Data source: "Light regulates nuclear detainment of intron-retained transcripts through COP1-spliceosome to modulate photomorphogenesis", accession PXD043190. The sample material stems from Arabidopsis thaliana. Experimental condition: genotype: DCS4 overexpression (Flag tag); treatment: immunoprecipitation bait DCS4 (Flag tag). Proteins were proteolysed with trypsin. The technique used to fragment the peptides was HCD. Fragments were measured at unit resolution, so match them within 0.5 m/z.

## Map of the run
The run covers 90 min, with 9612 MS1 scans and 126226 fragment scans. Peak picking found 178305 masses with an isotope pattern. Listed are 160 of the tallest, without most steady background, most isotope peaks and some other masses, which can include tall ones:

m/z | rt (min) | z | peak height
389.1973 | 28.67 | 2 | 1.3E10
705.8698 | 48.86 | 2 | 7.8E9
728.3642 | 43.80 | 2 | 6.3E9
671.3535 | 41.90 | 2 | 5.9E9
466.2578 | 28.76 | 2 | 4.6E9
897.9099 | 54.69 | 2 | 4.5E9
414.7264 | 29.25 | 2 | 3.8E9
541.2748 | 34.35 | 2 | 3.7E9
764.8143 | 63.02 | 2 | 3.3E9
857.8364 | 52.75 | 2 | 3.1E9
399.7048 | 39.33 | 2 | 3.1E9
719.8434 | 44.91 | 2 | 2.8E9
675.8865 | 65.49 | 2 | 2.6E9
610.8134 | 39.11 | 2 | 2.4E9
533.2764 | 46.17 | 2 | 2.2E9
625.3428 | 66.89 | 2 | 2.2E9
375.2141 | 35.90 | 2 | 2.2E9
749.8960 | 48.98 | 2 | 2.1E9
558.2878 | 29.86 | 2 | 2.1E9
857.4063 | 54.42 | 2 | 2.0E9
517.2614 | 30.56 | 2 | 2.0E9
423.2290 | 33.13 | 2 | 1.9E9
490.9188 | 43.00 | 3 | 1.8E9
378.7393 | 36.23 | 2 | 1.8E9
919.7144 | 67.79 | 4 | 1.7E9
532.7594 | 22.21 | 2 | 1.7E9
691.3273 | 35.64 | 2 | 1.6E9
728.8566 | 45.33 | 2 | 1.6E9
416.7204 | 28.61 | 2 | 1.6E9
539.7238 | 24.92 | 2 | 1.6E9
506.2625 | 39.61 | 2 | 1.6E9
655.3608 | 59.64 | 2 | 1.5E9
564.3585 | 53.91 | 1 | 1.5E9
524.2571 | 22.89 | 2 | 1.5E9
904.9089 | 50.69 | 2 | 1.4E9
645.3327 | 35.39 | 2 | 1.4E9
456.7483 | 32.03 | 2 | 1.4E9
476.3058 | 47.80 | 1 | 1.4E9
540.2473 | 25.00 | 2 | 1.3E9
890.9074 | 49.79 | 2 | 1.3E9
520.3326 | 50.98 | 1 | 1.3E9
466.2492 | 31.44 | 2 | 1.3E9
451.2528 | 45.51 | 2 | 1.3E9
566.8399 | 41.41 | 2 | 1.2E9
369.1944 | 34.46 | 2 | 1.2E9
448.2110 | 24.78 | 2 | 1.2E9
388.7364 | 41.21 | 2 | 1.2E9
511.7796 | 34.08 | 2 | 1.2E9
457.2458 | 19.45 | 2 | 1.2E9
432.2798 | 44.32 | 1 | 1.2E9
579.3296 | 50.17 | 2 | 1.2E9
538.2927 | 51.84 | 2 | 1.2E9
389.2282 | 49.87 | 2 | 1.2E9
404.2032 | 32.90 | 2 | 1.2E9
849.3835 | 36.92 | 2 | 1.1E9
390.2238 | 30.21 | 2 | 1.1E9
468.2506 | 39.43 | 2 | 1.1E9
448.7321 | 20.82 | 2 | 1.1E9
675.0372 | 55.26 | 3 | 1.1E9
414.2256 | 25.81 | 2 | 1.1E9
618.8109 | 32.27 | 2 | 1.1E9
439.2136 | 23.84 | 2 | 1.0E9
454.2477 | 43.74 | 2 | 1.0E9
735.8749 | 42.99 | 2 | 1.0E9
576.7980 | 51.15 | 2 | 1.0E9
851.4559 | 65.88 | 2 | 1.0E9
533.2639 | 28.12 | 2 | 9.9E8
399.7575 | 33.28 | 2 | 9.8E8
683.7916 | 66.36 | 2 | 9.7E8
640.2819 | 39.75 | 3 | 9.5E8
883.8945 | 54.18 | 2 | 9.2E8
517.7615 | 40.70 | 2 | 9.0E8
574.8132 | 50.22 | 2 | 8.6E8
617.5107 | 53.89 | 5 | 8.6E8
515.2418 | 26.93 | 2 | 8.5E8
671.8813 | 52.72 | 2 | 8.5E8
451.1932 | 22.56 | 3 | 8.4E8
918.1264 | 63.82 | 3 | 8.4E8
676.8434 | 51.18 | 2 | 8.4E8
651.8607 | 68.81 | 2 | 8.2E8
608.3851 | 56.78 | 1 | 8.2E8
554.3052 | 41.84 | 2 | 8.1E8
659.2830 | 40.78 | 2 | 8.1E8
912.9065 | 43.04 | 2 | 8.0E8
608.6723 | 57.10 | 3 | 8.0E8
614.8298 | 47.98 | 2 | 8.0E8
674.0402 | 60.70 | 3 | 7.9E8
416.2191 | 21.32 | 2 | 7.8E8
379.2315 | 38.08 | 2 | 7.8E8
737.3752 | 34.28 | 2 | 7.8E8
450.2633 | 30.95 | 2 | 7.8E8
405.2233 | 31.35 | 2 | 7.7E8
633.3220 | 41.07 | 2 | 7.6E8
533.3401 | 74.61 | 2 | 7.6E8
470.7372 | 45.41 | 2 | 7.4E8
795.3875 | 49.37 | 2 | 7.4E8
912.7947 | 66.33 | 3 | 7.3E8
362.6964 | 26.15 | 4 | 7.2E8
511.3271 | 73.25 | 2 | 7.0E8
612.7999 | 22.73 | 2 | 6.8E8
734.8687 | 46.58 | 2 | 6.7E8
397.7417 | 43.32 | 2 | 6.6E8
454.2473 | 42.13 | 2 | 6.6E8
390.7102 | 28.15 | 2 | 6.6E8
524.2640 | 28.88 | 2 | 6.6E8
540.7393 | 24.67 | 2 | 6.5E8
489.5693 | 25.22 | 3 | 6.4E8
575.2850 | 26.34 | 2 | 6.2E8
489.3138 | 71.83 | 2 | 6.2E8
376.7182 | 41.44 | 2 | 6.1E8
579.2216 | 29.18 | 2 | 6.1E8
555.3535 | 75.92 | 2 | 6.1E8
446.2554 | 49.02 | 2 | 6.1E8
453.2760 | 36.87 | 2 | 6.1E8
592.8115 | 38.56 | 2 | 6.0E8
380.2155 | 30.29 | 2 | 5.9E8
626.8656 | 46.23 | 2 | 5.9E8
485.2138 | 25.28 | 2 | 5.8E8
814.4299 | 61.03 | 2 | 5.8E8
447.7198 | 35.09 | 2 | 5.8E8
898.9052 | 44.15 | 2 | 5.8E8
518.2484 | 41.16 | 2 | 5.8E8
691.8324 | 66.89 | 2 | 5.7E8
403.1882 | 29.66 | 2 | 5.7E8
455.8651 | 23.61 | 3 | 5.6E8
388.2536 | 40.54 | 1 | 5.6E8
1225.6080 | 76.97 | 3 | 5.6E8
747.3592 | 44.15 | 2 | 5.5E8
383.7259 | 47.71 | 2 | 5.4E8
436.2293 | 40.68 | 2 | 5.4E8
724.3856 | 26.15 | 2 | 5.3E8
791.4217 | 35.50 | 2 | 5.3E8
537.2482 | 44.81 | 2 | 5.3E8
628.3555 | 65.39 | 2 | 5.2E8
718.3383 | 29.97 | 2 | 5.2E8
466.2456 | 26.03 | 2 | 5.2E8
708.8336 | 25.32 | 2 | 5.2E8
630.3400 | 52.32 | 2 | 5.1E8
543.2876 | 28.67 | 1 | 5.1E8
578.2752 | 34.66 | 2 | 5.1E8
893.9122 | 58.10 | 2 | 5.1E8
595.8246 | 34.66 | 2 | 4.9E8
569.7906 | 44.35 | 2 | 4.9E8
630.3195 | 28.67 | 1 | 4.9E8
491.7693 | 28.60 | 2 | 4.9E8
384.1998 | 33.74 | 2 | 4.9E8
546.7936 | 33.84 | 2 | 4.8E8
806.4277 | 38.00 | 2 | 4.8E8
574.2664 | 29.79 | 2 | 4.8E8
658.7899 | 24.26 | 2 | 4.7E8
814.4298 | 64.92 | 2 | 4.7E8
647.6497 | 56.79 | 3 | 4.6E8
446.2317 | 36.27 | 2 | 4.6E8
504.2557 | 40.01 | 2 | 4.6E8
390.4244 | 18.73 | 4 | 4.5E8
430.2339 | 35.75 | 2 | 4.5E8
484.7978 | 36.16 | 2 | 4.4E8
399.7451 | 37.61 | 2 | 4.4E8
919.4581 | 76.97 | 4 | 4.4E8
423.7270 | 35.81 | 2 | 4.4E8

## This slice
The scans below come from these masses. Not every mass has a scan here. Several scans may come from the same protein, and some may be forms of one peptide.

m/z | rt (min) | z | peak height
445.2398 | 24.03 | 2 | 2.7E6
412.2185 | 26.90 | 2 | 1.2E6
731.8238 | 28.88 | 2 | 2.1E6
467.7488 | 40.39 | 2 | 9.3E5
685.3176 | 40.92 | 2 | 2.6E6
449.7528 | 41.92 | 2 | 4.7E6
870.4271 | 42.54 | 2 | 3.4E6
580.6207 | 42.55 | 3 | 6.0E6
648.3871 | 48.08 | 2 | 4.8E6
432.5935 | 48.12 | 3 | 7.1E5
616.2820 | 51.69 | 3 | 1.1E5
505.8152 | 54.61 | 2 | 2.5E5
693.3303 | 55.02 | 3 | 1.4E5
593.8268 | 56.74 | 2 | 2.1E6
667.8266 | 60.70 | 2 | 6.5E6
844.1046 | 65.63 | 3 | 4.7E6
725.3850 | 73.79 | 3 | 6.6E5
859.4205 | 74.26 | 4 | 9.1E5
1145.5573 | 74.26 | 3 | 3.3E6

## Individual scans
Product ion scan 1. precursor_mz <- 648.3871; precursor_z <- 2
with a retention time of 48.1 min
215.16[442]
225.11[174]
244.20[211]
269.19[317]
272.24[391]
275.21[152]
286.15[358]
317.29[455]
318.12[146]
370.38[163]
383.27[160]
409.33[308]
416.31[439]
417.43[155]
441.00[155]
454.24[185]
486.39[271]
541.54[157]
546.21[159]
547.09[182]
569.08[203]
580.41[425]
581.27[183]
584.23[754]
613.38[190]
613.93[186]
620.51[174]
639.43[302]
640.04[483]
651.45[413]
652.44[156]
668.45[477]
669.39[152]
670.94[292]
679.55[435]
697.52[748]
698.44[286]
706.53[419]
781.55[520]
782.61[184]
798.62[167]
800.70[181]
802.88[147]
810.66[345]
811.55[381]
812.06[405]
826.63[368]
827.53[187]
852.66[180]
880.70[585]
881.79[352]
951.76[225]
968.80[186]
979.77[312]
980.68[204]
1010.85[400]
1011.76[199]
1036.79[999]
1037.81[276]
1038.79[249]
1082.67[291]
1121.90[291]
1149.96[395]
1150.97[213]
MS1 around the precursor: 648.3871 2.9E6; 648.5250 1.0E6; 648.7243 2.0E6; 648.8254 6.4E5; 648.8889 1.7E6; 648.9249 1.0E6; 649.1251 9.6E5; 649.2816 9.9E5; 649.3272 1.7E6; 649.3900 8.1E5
Ions assigned: y3 +GLK 317.29, y4 +V 416.31, y8 800.70, y10 +PI 1010.85, y11(2+) +R 584.23, b2 +ER 286.15, b3 +P 383.27, b6 +IGD 668.45, b7 +L 781.55, b8 +V 880.70, b8(2+) 441.00, b9 +V 979.77, b10 +G 1036.79, b11 +L 1149.96, b2-NH3 269.19, prec-H2O(2+) 639.43, y4+i 417.43, b6+i 669.39, b7+i 782.61, b8+i 881.79, b9+i 980.68, y10+i 1011.76, b10+i 1037.81, b11+i 1150.97
Possible identities:
1. ERPIGDLVVGLK	almost certain, 99%
Source protein: 3-phosphoshikimate 1-carboxyvinyltransferase, chloroplastic (At2g45300, P05466)

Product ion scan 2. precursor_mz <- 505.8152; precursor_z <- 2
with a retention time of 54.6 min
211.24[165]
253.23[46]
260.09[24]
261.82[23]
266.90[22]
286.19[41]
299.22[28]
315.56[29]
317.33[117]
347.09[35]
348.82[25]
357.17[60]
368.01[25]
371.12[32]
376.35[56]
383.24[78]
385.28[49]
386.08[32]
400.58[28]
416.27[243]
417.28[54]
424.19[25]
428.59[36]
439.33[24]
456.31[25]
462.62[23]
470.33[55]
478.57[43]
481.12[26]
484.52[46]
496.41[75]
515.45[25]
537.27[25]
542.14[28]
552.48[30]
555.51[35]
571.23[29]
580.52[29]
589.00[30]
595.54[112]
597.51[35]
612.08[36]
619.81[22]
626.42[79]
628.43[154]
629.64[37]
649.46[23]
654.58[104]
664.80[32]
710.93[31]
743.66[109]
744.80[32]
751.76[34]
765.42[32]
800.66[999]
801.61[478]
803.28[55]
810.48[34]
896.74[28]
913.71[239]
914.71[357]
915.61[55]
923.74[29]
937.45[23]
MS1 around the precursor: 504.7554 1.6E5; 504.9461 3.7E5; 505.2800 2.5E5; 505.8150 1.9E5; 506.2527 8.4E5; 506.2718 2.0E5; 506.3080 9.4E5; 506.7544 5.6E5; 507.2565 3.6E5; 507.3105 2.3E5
Against scan 1, the neutral mass is about 285.14 Da lighter. The peaks in common include that scan's y3, y4 and y8. Shifted by that mass: scan 1's b6 to 383.24 (b4 here), b7 to 496.41 (b5 here), b8 to 595.54 (b6 here).
Ions assigned: y3 +GLK 317.33, y4 +V 416.27, y5 +V 515.45, y6 +L 628.43, y7 +D 743.66, y8 +G 800.66, y9 +I 913.71, b2 +PI 211.24, b4 +GD 383.24, b5 +L 496.41, b6 +V 595.54, y4+i 417.28, y7+i 744.80, y8+i 801.61
Possible identities:
1. PIGDLVVGLK	almost certain, 99%
Source protein: 3-phosphoshikimate 1-carboxyvinyltransferase, chloroplastic (At2g45300, P05466)

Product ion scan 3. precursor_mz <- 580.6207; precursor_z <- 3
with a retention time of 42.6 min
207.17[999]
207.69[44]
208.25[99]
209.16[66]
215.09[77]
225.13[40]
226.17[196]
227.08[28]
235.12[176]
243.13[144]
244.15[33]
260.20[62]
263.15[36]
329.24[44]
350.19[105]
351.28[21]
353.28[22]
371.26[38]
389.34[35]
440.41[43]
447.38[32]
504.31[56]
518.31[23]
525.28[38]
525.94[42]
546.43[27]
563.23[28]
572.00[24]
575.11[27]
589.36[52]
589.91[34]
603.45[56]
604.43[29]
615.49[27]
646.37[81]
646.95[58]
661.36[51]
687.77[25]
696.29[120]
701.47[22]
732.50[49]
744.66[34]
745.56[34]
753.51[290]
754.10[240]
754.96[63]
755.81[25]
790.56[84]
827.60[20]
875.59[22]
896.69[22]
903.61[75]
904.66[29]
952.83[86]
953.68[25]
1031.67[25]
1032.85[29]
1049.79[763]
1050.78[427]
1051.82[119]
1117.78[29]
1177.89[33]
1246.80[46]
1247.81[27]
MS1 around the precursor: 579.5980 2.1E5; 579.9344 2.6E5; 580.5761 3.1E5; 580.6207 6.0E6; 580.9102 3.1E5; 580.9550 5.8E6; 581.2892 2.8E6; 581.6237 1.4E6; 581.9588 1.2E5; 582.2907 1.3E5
Ions assigned: y2 +IK 260.20, y3 +E 389.34, y4 +D 504.31, y5 +V 603.45, y6 +E 732.50, y9 +PGY 1049.79, y9(2+) 525.28, y10(2+) +K 589.36, y11(2+) +N 646.37, y12(2+) +V 696.29, y13(2+) +D 753.51, b2 +SF 235.12, b3 +D 350.19, b5 +VN 563.23, y2-NH3 243.13, y3-H2O 371.26, a2 207.17, b3+i 351.28, y5+i 604.43, y9+i 1050.78
Possible identities:
1. SFDVNKPGYEVDEIK	almost certain, 99%
Source protein: protein-synthesizing GTPase (At1g04170, A0A384KBB6)

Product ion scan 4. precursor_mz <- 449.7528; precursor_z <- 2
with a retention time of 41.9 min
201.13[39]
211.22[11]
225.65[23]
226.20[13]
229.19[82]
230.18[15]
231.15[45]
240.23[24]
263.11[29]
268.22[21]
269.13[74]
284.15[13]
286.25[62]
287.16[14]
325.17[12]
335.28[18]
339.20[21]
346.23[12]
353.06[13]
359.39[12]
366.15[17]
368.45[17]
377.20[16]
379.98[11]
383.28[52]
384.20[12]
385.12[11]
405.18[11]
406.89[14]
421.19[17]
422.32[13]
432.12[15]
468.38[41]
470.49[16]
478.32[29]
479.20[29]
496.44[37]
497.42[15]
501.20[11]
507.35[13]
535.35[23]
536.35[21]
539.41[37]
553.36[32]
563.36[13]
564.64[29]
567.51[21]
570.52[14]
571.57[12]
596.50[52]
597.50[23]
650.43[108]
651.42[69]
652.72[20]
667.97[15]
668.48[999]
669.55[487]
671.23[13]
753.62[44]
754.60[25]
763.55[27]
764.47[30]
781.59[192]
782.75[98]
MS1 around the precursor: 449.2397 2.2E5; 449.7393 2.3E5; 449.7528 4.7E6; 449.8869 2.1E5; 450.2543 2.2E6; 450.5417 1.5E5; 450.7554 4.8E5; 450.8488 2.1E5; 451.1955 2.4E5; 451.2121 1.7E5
Compared with scan 1, the neutral mass is about 397.27 Da lighter. Shared peaks include scan 1's b2, b3, b6 and b7.
Ions assigned: y2 +LV 231.15, b2 +ER 286.25, b3 +P 383.28, b4 +I 496.44, b5 +G 553.36, b6 +D 668.48, b7 +L 781.59, b2-H2O 268.22, b2-NH3 269.13, b4-H2O 478.32, b5-H2O 535.35, b6-H2O 650.43, b7-H2O 763.55, b7-NH3 764.47, a4 468.38, b3+i 384.20, b4+i 497.42, b6+i 669.55, b7+i 782.75
Possible identities:
1. ERPIGDLV	almost certain, 99%
Source protein: 3-phosphoshikimate 1-carboxyvinyltransferase, chloroplastic (At2g45300, P05466)

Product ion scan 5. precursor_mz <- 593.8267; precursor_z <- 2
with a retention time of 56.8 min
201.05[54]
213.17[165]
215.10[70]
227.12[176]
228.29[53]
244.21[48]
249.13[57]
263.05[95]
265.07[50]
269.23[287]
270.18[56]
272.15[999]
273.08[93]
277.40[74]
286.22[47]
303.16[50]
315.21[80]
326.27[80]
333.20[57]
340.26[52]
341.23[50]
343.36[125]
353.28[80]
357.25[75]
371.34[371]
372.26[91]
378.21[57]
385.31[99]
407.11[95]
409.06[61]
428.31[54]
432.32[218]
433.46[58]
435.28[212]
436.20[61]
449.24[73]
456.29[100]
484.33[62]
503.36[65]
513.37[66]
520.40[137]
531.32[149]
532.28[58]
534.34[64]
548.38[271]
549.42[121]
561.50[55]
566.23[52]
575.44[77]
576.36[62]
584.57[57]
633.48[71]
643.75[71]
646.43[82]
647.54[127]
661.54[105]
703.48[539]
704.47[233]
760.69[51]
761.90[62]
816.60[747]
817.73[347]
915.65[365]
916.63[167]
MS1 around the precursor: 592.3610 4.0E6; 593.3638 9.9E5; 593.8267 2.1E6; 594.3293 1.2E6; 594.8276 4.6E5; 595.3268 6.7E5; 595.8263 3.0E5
Ions assigned: y2 +IH 269.23, y3 +Y 432.32, y4 +V 531.32, y5 +D 646.43, y6 +G 703.48, y7 +I 816.60, y8 +V 915.65, b3 +SAI 272.15, b4 +V 371.34, b5 +I 484.33, b4-H2O 353.28, a3 244.21, a4 343.36, b4+i 372.26, y3+i 433.46, y4+i 532.28, y6+i 704.47, y7+i 817.73, y8+i 916.63
Possible identities:
1. SAIVIGDVYIH	almost certain, 99%
Source protein: Uncharacterized protein (AN1_LOCUS6532, A0A654EU67)

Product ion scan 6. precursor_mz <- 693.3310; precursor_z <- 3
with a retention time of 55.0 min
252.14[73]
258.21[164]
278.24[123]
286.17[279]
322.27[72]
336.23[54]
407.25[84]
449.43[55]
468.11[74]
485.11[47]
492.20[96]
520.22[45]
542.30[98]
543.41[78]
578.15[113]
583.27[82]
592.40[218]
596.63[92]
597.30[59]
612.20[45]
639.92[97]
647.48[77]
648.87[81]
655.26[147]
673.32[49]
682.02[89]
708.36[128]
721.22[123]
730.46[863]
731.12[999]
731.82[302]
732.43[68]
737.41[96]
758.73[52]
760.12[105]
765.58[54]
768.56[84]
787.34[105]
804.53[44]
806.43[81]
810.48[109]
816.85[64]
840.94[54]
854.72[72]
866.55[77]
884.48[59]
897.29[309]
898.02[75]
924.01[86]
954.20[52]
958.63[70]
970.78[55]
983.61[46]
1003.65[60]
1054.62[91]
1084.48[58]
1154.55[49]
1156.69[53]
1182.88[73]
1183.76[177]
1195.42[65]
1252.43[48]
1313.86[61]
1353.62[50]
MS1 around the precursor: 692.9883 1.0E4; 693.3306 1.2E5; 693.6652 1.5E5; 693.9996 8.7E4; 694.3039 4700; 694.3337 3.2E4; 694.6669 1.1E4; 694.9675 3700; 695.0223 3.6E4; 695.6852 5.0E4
Ions assigned: y2 +MK 278.24, y8 983.61, y8(2+) 492.20, y9 +A 1054.62, y10(2+) +H 596.63, y12(2+) +GN 682.02, y14(2+) +IP 787.34, y16(2+) +YG 897.29, b2 +VW 286.17, b3 +Y 449.43, y15-H2O(2+) 806.43, b12-H2O(2+) 647.48, a2 258.21
Possible identities:
1. VWYGIPGNHAESFENVMK	almost certain, 99%
Source protein: Lysine-specific demethylase JMJ14 (JMJ14, Q8GUI6)

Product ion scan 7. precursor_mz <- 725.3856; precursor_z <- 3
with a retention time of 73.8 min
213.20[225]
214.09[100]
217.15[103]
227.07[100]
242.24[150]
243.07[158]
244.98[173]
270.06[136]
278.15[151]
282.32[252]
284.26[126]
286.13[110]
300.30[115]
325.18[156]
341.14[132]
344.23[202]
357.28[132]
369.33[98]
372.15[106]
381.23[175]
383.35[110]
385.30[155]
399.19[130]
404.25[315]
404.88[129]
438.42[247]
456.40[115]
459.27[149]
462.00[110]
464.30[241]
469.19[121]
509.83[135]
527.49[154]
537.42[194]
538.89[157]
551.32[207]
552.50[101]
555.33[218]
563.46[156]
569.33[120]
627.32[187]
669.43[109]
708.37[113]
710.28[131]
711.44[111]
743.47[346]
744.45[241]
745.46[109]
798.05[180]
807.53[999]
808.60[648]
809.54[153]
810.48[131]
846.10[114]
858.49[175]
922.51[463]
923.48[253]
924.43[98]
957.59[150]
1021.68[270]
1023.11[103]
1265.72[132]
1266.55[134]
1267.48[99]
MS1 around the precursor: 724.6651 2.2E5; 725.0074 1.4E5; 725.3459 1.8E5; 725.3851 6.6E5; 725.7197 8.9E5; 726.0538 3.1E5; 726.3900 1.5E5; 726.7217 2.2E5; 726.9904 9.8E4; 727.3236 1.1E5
Ions assigned: y2 +MK 278.15, y4 +SV 464.30, y5 +V 563.46, y6 +M[+15.9949] 710.28, y7 +P 807.53, y7(2+) 404.25, y8 +D 922.51, y8(2+) 462.00, y9 +V 1021.68, y11 +DE 1265.72, b2 +VL 213.20, b3 +S 300.30, b4 +V 399.19, b6 +VG 555.33, b4-H2O 381.23, b6-H2O 537.42, b3-H2O or y5(2+) 282.32, y7+i 808.60, y8+i 923.48
Possible identities:
1. VLSVVGILQDEVDPM[+15.9949]VSVMK	highly likely, 95%
Source protein: 26S proteasome regulatory subunit 4 homolog A (RPT2A, Q9SZD4) (or a close relative)

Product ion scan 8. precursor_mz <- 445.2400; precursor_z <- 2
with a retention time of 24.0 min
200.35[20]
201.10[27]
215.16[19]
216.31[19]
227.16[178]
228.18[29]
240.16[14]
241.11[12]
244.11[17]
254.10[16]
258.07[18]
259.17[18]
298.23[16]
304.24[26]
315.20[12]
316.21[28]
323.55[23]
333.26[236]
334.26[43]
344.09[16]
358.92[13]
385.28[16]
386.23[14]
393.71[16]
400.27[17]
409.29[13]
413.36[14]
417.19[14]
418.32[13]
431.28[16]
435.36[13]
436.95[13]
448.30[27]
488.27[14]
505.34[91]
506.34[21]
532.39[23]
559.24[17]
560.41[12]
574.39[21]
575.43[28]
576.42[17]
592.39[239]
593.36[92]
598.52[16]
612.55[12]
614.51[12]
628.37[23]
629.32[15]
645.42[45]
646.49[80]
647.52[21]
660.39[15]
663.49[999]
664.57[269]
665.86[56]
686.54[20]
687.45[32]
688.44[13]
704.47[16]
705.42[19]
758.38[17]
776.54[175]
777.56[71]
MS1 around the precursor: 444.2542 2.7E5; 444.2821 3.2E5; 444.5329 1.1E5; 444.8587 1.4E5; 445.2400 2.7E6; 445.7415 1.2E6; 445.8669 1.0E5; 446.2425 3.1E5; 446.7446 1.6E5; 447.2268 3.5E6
Ions assigned: y3 +GTR 333.26, y4 +D 448.30, y5 +G 505.34, y6 +S 592.39, y7 +A 663.49, y8 +L 776.54, b2 +LL 227.16, y3-NH3 316.21, y6-H2O 574.39, y6-NH3 575.43, y7-H2O 645.42, a8 687.45, y5+i 506.34, y6+i 593.36, y7+i 664.57, y8+i 777.56
Possible identities:
1. LLASGDGTR	almost certain, 99%
Source protein: Uncharacterized protein (AN1_LOCUS6532, A0A654EU67)

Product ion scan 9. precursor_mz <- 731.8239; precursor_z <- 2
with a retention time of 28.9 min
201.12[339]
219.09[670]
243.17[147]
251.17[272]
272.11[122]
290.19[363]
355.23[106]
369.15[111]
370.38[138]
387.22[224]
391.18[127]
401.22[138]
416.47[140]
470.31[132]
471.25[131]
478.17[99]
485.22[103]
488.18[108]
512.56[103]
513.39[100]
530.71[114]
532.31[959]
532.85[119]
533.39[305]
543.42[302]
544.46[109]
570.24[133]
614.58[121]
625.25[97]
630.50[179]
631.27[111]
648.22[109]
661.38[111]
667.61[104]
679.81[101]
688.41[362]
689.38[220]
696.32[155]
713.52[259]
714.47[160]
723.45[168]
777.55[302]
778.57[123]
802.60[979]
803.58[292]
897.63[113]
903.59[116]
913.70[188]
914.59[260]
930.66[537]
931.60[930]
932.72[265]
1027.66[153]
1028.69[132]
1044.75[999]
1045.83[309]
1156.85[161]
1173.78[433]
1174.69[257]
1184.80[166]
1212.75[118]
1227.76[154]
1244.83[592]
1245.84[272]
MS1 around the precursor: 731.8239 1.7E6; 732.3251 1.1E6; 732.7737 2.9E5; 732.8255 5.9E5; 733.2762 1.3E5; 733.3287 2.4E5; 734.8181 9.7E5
Ions assigned: y2 +TM 251.17, y5 +PPS 532.31, y6 +R 688.41, y7 +N 802.60, y8 +Q 930.66, y9 +N 1044.75, y10 +E 1173.78, y11 +A 1244.83, b2 +SM 219.09, b3 +A 290.19, b6 +ENQ 661.38, b8 +NR 931.60, b11 +PPS 1212.75, y9-NH3 1027.66, y11-NH3 1227.76, b2-H2O 201.12, b4-H2O 401.22, b8-NH3 914.59, b8-H2O or y8-NH3 913.70, y7+i 803.58, b8+i 932.72, y9+i 1045.83, y10+i 1174.69, y11+i 1245.84
Possible identities:
1. SMAENQNRPPSTM	almost certain, 99%
Source protein: DNA-directed RNA polymerase II subunit 2 (NRPB2, P38420)

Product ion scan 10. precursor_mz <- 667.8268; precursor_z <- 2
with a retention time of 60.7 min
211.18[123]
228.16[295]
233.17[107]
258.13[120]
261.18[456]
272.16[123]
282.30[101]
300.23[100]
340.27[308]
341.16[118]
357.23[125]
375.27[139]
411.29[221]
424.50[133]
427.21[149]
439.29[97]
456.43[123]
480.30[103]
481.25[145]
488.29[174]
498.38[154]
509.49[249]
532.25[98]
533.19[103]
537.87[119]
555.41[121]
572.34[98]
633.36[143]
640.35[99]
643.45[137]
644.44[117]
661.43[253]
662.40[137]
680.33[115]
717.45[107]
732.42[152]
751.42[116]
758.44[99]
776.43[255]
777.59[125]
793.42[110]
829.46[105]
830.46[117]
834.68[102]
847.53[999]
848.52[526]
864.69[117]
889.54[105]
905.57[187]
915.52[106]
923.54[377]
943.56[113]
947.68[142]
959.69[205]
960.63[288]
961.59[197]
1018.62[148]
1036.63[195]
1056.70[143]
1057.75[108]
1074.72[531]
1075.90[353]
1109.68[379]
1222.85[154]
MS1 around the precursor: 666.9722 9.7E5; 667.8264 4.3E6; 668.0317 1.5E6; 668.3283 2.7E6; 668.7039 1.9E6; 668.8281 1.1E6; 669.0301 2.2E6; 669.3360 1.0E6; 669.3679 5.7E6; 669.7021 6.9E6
Ions assigned: y2 +LE 261.18, y4 +GG 375.27, y5 +I 488.29, b3 +APL 282.30, b4 +E 411.29, b5 +S 498.38, b6 +Y 661.43, b7 +A 732.42, b8 +D 847.53, b9 +I 960.63, b11 +GG 1074.72, y3-H2O 300.23, y4-H2O 357.23, b5-H2O 480.30, b6-H2O 643.45, b8-H2O 829.46, b11-H2O 1056.70, b6+i 662.40, b8+i 848.52, b9+i 961.59, b11-H2O+i 1057.75, b11+i 1075.90
Possible identities:
1. APLESYADIGGLE	almost certain, 99%
Source protein: 26S proteasome regulatory subunit 4 homolog A (RPT2A, Q9SZD4) (or a close relative)

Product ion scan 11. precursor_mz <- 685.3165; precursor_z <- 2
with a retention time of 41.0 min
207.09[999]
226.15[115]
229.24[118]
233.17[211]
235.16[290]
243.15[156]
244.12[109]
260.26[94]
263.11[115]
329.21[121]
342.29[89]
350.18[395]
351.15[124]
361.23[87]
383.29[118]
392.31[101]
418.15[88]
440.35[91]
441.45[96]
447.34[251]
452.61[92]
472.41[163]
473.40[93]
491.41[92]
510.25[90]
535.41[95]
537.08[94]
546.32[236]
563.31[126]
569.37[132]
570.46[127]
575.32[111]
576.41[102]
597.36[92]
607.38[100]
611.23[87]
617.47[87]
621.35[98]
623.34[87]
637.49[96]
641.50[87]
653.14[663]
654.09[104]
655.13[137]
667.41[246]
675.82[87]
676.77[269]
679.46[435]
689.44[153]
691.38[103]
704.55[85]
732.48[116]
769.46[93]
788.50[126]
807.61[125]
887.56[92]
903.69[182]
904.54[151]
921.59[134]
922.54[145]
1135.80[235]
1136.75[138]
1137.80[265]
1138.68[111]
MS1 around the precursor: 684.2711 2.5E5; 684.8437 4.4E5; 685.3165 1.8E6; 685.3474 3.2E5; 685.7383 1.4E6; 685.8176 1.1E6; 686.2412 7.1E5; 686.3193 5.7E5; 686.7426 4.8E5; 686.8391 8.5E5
Against scan 3, this peptide measures about 370.22 Da lighter. Recurring here: scan 3's b2, b3 and b5. Shifted by that mass: that scan's y5 to 233.17 (y2 here), y9 to 679.46 (y6 here).
Ions assigned: y2 +VD 233.17, y6 679.46, y7 +K 807.61, y8 +N 921.59, y10 +DV 1135.80, b2 +SF 235.16, b3 +D 350.18, b5 +VN 563.31, b6 +K 691.38, b7 +P 788.50, b10 +GYE 1137.80, b5-NH3 546.32, a2 207.09, a5 535.41, b3+i 351.15, y10+i 1136.75, b10+i 1138.68
Possible identities:
1. SFDVNKPGYEVD	almost certain, 99%
Source protein: protein-synthesizing GTPase (At1g04170, A0A384KBB6)

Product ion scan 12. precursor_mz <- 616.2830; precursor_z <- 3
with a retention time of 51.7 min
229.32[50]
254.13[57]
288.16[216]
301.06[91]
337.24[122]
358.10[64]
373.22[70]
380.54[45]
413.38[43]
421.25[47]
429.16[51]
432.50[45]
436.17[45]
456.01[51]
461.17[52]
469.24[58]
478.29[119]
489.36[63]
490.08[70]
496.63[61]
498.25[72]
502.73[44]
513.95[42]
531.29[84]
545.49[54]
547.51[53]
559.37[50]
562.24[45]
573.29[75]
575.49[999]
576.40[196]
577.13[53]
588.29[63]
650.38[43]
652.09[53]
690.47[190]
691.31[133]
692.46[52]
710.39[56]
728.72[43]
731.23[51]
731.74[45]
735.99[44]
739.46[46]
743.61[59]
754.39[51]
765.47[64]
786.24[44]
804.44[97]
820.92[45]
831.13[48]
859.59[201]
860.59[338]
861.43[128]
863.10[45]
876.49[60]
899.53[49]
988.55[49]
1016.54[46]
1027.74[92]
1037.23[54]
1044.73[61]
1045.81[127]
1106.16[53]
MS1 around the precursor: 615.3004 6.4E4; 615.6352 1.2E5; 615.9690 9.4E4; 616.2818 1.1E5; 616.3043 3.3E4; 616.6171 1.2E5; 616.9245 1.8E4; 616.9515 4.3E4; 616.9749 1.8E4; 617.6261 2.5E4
Ions assigned: y4 478.29, y5 +P 575.49, y5(2+) 288.16, y6 +D 690.47, y8 +GL 860.59, y9 +Q 988.55, y16(2+) 831.13, b8 859.59, b10 +QG 1044.73, b3-H2O 413.38, y5+i 576.40, y8+i 861.43
Possible identities:
1. WPFQGGGEQGLDPSSER	almost certain, 99%
Source protein: Clp protease adapter protein ClpF, chloroplastic (CLPF, Q67Y99)

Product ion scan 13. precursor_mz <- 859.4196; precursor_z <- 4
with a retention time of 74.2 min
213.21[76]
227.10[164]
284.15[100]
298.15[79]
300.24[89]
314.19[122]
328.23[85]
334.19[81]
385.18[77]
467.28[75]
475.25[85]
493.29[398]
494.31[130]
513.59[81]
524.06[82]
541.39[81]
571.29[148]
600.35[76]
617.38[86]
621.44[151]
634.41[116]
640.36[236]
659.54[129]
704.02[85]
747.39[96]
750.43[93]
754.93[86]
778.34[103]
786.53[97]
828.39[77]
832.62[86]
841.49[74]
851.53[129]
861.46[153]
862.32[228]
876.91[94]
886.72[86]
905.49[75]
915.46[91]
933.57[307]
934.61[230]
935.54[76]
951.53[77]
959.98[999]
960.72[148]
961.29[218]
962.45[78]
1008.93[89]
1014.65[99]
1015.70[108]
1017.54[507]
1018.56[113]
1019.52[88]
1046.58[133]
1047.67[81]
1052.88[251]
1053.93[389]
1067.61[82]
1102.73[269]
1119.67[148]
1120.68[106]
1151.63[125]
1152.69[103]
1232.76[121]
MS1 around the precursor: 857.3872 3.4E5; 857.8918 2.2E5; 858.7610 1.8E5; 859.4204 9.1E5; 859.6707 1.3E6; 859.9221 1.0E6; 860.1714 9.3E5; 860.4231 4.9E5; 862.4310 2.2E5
Ions assigned: y4 493.29, y5 +K 621.44, y6 +E 750.43, y7 +T 851.53, y8 +Y 1014.65, y9 +H 1151.63, y16(2+) 959.98, y18(2+) +AD 1052.88, b3 +VSP 284.15, b6 +ESA 571.29, b8 +SQ 786.53, b9 +F 933.57, b9(2+) 467.28, b11 +GE 1119.67, b12 +L 1232.76, b9-H2O 915.46, a9 905.49, b7-H2O or y16(3+) 640.36, y4+i 494.31, b9+i 934.61, b11+i 1120.68, y9+i 1152.69
Possible identities:
1. VSPESASQFGELVADPVTNELLHYTEKPETF	almost certain, 99%
Source protein: Uncharacterized protein (AN1_LOCUS6532, A0A654EU67)

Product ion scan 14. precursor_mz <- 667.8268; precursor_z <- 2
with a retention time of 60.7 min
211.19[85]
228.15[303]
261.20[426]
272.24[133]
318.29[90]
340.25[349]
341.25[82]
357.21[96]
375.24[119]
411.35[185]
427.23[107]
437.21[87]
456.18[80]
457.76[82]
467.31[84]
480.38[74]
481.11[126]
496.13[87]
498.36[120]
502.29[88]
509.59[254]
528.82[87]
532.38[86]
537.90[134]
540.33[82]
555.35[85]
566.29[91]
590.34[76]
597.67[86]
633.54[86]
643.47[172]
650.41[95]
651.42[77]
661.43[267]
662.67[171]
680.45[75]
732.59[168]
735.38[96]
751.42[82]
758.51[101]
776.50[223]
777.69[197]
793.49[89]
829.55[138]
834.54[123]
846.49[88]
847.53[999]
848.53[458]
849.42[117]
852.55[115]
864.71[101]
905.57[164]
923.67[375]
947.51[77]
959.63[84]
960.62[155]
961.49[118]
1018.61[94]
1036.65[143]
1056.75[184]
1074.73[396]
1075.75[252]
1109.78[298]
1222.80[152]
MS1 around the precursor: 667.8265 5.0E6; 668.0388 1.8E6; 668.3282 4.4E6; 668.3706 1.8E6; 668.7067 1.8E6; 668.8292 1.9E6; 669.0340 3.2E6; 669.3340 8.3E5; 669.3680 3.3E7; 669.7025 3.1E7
Same precursor as scan 10 and at about the same time. The peaks in common include that scan's b5, b6, b7, b8, b9, b11, y2 and y4.
Ions assigned: y2 +LE 261.20, y3 +G 318.29, y4 +G 375.24, b4 411.35, b5 +S 498.36, b6 +Y 661.43, b7 +A 732.59, b8 +D 847.53, b9 +I 960.62, b11 +GG 1074.73, b5-H2O 480.38, b6-H2O 643.47, b8-H2O 829.55, b8+i 848.53, b9+i 961.49, b11+i 1075.75
Possible identities:
1. APLESYADIGGLE	almost certain, 99%
Source protein: 26S proteasome regulatory subunit 4 homolog A (RPT2A, Q9SZD4) (or a close relative)

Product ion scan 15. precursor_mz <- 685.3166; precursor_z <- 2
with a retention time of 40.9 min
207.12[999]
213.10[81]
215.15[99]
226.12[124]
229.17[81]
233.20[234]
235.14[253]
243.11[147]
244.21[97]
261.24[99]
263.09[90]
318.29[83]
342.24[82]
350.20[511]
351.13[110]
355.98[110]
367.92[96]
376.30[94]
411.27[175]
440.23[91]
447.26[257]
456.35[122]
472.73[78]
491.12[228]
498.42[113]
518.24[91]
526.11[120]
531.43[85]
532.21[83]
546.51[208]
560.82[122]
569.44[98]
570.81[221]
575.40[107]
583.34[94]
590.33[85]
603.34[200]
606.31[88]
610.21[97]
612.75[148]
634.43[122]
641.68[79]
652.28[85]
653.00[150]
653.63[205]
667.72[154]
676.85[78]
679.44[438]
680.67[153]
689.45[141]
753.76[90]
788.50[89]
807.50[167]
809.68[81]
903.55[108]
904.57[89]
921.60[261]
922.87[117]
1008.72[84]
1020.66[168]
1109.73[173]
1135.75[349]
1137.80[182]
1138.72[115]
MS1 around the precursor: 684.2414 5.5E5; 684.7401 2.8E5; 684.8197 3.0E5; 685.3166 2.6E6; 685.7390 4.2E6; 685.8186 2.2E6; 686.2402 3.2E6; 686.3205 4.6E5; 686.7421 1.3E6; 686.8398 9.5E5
The same precursor as scan 11 and at about the same time. Recurring here: that scan's b2, b3, b7, y2, y6, y7, y8 and y10.
Ions assigned: y2 +VD 233.20, y6 679.44, y7 +K 807.50, y8 +N 921.60, y9 +V 1020.66, y10 +D 1135.75, b2 +SF 235.14, b3 +D 350.20, b7 788.50, b9 +GY 1008.72, y8-H2O 903.55, a2 207.12, b3+i 351.13
Possible identities:
1. SFDVNKPGYEVD	almost certain, 99%
Source protein: protein-synthesizing GTPase (At1g04170, A0A384KBB6)

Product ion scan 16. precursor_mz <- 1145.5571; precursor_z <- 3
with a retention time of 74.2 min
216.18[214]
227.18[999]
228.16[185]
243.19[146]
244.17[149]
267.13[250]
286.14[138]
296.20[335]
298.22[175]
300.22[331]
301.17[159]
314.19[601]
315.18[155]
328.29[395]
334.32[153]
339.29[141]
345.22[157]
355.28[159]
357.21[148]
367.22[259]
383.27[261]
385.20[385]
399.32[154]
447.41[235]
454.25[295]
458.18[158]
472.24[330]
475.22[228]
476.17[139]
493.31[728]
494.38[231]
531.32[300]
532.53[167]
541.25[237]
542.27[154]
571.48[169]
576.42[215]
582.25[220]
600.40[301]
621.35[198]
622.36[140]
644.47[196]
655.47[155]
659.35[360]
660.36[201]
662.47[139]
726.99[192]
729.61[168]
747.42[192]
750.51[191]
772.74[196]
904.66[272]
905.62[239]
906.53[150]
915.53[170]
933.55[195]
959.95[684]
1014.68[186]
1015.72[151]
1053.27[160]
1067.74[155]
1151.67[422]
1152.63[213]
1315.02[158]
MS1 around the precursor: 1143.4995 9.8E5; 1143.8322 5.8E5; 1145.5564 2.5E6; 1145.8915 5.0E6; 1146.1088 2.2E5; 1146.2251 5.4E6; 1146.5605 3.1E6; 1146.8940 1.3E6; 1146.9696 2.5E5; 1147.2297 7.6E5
Same neutral mass as scan 13, in a different charge state and at about the same time. Shared peaks include that scan's b6, b9, y4, y5, y6, y8, y9 and y16(2+).
Ions assigned: y2 +TF 267.13, y4 +PE 493.31, y5 +K 621.35, y6 +E 750.51, y8 +YT 1014.68, y9 +H 1151.67, y9(2+) 576.42, y16(2+) 959.95, b6 571.48, b9 +SQF 933.55, y4-H2O 475.22, b9-H2O 915.53, y4+i 494.38, y8+i 1015.72, y9+i 1152.63
Possible identities:
1. VSPESASQFGELVADPVTNELLHYTEKPETF	highly likely, 90%
Source protein: Uncharacterized protein (AN1_LOCUS6532, A0A654EU67)

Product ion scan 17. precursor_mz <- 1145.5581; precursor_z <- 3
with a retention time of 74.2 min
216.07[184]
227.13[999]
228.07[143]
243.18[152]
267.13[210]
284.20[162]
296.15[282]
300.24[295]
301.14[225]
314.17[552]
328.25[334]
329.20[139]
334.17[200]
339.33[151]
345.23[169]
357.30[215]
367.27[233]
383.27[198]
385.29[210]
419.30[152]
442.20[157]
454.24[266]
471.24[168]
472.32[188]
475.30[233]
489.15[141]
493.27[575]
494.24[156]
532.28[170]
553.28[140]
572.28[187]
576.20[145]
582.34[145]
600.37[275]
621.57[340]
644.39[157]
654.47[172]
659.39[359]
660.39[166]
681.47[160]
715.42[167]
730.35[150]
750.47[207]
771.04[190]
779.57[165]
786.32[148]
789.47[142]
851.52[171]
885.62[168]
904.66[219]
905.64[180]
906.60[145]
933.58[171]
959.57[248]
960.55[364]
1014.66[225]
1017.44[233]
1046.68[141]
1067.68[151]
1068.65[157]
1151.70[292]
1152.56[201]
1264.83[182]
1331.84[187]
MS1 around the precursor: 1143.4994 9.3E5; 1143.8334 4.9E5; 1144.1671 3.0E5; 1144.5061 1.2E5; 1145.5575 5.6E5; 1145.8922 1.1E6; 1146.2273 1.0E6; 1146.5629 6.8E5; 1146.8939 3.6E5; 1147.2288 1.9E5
The same precursor as scan 16 and at about the same time. Shared peaks include scan 16's b9, y2, y4, y5, y6, y8, y9 and y16(2+).
Ions assigned: y2 +TF 267.13, y4 +PE 493.27, y5 +K 621.57, y6 +E 750.47, y7 +T 851.52, y8 +Y 1014.66, y9 +H 1151.70, y10 +L 1264.83, y16(2+) 959.57, y17(2+) +D 1017.44, b3 +VSP 284.20, b8 786.32, b9 +F 933.58, b13 1331.84, y4-H2O 475.30, b6-H2O 553.28, y4+i 494.24, y9+i 1152.56
Possible identities:
1. VSPESASQFGELVADPVTNELLHYTEKPETF	highly likely, 90%
Source protein: Uncharacterized protein (AN1_LOCUS6532, A0A654EU67)

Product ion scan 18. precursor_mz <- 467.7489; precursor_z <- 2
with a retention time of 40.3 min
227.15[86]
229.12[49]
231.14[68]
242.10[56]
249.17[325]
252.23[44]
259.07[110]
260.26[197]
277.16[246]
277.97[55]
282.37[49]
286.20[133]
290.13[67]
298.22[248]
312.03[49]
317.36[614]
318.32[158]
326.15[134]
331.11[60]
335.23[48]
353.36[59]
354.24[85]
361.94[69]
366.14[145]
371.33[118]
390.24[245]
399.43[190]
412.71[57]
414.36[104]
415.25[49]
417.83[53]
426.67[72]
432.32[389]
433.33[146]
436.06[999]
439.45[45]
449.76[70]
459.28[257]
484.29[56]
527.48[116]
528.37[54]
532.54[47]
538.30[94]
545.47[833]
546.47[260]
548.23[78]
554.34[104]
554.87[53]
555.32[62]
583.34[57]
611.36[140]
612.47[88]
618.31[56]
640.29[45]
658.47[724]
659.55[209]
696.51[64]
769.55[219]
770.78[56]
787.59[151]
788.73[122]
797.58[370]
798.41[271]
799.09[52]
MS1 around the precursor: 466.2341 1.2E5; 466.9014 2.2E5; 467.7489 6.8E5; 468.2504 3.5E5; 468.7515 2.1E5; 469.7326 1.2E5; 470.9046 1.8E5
Ions assigned: y2 +IK 260.26, y3 +G 317.36, y4 +D 432.32, y5 +L 545.47, y6 +I 658.47, y7 +E 787.59, b2 +M[+15.9949]E 277.16, b3 +I 390.24, b5 +LD 618.31, y7-H2O 769.55, b2-H2O 259.07, a2 249.17, y4+i 433.33, y5+i 546.47, y6+i 659.55
Possible identities:
1. M[+15.9949]EILDGIK	almost certain, 99%
Source protein: Threonine--tRNA ligase, chloroplastic/mitochondrial 2 (EMB2761, F4IFC5)

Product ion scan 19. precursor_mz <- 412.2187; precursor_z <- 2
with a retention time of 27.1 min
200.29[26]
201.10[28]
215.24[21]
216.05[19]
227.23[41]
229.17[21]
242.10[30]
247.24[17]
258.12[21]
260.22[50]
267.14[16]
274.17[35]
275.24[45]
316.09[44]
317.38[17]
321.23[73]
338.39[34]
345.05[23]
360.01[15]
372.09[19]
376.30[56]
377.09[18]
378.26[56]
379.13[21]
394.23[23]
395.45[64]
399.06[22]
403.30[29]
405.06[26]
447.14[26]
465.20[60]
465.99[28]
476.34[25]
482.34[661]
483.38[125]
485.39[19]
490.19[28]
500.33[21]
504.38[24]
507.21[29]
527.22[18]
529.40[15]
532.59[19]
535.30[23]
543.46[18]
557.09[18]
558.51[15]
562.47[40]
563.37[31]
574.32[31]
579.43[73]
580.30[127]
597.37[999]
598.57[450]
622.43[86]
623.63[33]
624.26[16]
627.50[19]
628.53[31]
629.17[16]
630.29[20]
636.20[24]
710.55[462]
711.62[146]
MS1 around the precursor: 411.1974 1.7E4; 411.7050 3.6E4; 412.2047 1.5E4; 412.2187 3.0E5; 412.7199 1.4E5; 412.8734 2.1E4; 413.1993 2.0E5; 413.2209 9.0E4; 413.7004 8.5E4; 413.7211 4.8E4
Ions assigned: y2 +YR 338.39, y3 +G 395.45, y4 +S 482.34, y5 +D 597.37, y6 +I 710.55, b2 +II 227.23, y5-H2O 579.43, y5-NH3 580.30, y4+i 483.38, y5+i 598.57, y6+i 711.62
Possible identities:
1. IIDSGYR	almost certain, 99%
Source protein: Staphylococcal-like nuclease CAN2 (CAN2, F4IH31)

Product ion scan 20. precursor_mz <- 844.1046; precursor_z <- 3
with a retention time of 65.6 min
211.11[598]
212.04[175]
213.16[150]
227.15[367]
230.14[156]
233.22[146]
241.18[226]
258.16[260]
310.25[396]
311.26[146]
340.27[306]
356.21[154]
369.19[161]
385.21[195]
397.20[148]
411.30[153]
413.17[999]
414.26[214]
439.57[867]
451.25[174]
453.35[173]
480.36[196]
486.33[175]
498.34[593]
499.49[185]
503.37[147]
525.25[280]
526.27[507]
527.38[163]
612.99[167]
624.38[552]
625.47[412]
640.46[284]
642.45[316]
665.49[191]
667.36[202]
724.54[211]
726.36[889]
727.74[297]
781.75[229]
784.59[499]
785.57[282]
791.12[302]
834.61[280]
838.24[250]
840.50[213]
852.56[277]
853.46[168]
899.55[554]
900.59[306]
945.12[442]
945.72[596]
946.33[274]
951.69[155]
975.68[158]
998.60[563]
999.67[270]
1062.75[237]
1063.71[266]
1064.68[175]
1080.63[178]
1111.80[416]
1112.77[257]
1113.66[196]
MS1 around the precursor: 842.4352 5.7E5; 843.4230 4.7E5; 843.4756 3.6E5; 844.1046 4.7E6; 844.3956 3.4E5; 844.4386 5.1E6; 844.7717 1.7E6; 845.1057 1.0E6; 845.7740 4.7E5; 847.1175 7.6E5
Ions assigned: y13(2+) 726.36, y14(2+) +E 791.12, y15(2+) +V 840.50, y4-H2O 486.33, b2-NH3 241.18, b5-NH3 525.25, a2 230.14, b2 or y2-H2O 258.16, y17(2+) or b18(2+) 945.72, prec-H2O(3+) 838.24
Possible identities:
1. QENGLVPIVEPEILVDGSHDIEK	highly likely, 90%
Source protein: Fructose-bisphosphate aldolase 4, cytosolic (FBA4, F4KGQ0)

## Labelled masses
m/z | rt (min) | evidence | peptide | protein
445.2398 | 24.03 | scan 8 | LLASGDGTR | Uncharacterized protein (A0A654EU67)
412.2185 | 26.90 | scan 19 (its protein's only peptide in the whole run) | IIDSGYR | CAN2 (rests on one peptide)
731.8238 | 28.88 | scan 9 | SMAENQNRPPSTM | NRPB2
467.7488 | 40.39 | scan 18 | M[+15.9949]EILDGIK | EMB2761
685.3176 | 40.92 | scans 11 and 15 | SFDVNKPGYEVD | protein-synthesizing GTPase (A0A384KBB6)
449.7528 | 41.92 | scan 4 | ERPIGDLV | At2g45300
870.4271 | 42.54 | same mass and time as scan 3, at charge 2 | SFDVNKPGYEVDEIK | protein-synthesizing GTPase (A0A384KBB6)
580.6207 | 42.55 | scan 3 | SFDVNKPGYEVDEIK | protein-synthesizing GTPase (A0A384KBB6)
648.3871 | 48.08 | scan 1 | ERPIGDLVVGLK | At2g45300
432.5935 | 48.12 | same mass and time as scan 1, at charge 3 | ERPIGDLVVGLK | At2g45300
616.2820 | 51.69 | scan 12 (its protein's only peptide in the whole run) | WPFQGGGEQGLDPSSER | CLPF (rests on one peptide)
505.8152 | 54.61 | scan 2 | PIGDLVVGLK | At2g45300
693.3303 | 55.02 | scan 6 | VWYGIPGNHAESFENVMK | JMJ14
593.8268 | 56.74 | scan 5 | SAIVIGDVYIH | Uncharacterized protein (A0A654EU67)
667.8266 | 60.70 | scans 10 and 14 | APLESYADIGGLE | RPT2A (or a close relative)
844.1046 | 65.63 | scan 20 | QENGLVPIVEPEILVDGSHDIEK | FBA4
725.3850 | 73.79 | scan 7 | VLSVVGILQDEVDPM[+15.9949]VSVMK | RPT2A (or a close relative)
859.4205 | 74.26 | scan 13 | VSPESASQFGELVADPVTNELLHYTEKPETF | Uncharacterized protein (A0A654EU67)
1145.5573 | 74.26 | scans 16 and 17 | VSPESASQFGELVADPVTNELLHYTEKPETF | Uncharacterized protein (A0A654EU67)

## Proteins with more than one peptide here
- Scans 1, 2 and 4: 3 peptides of 3-phosphoshikimate 1-carboxyvinyltransferase, chloroplastic (At2g45300, P05466). These scans cover residues 206-217 of its 520 residues.
- Scans 3, 11 and 15: 2 peptides of protein-synthesizing GTPase (At1g04170, A0A384KBB6). These scans cover residues 254-268 of its 465 residues.
- Scans 5, 8, 13, 16 and 17: 3 peptides of Uncharacterized protein (AN1_LOCUS6532, A0A654EU67). These scans cover residues 150-180 and 285-304 of its 415 residues.
- Scans 7, 10 and 14: 2 peptides of 26S proteasome regulatory subunit 4 homolog A (RPT2A, Q9SZD4). These scans cover residues 159-178 and 182-194 of its 443 residues. Each could also come from a close relative.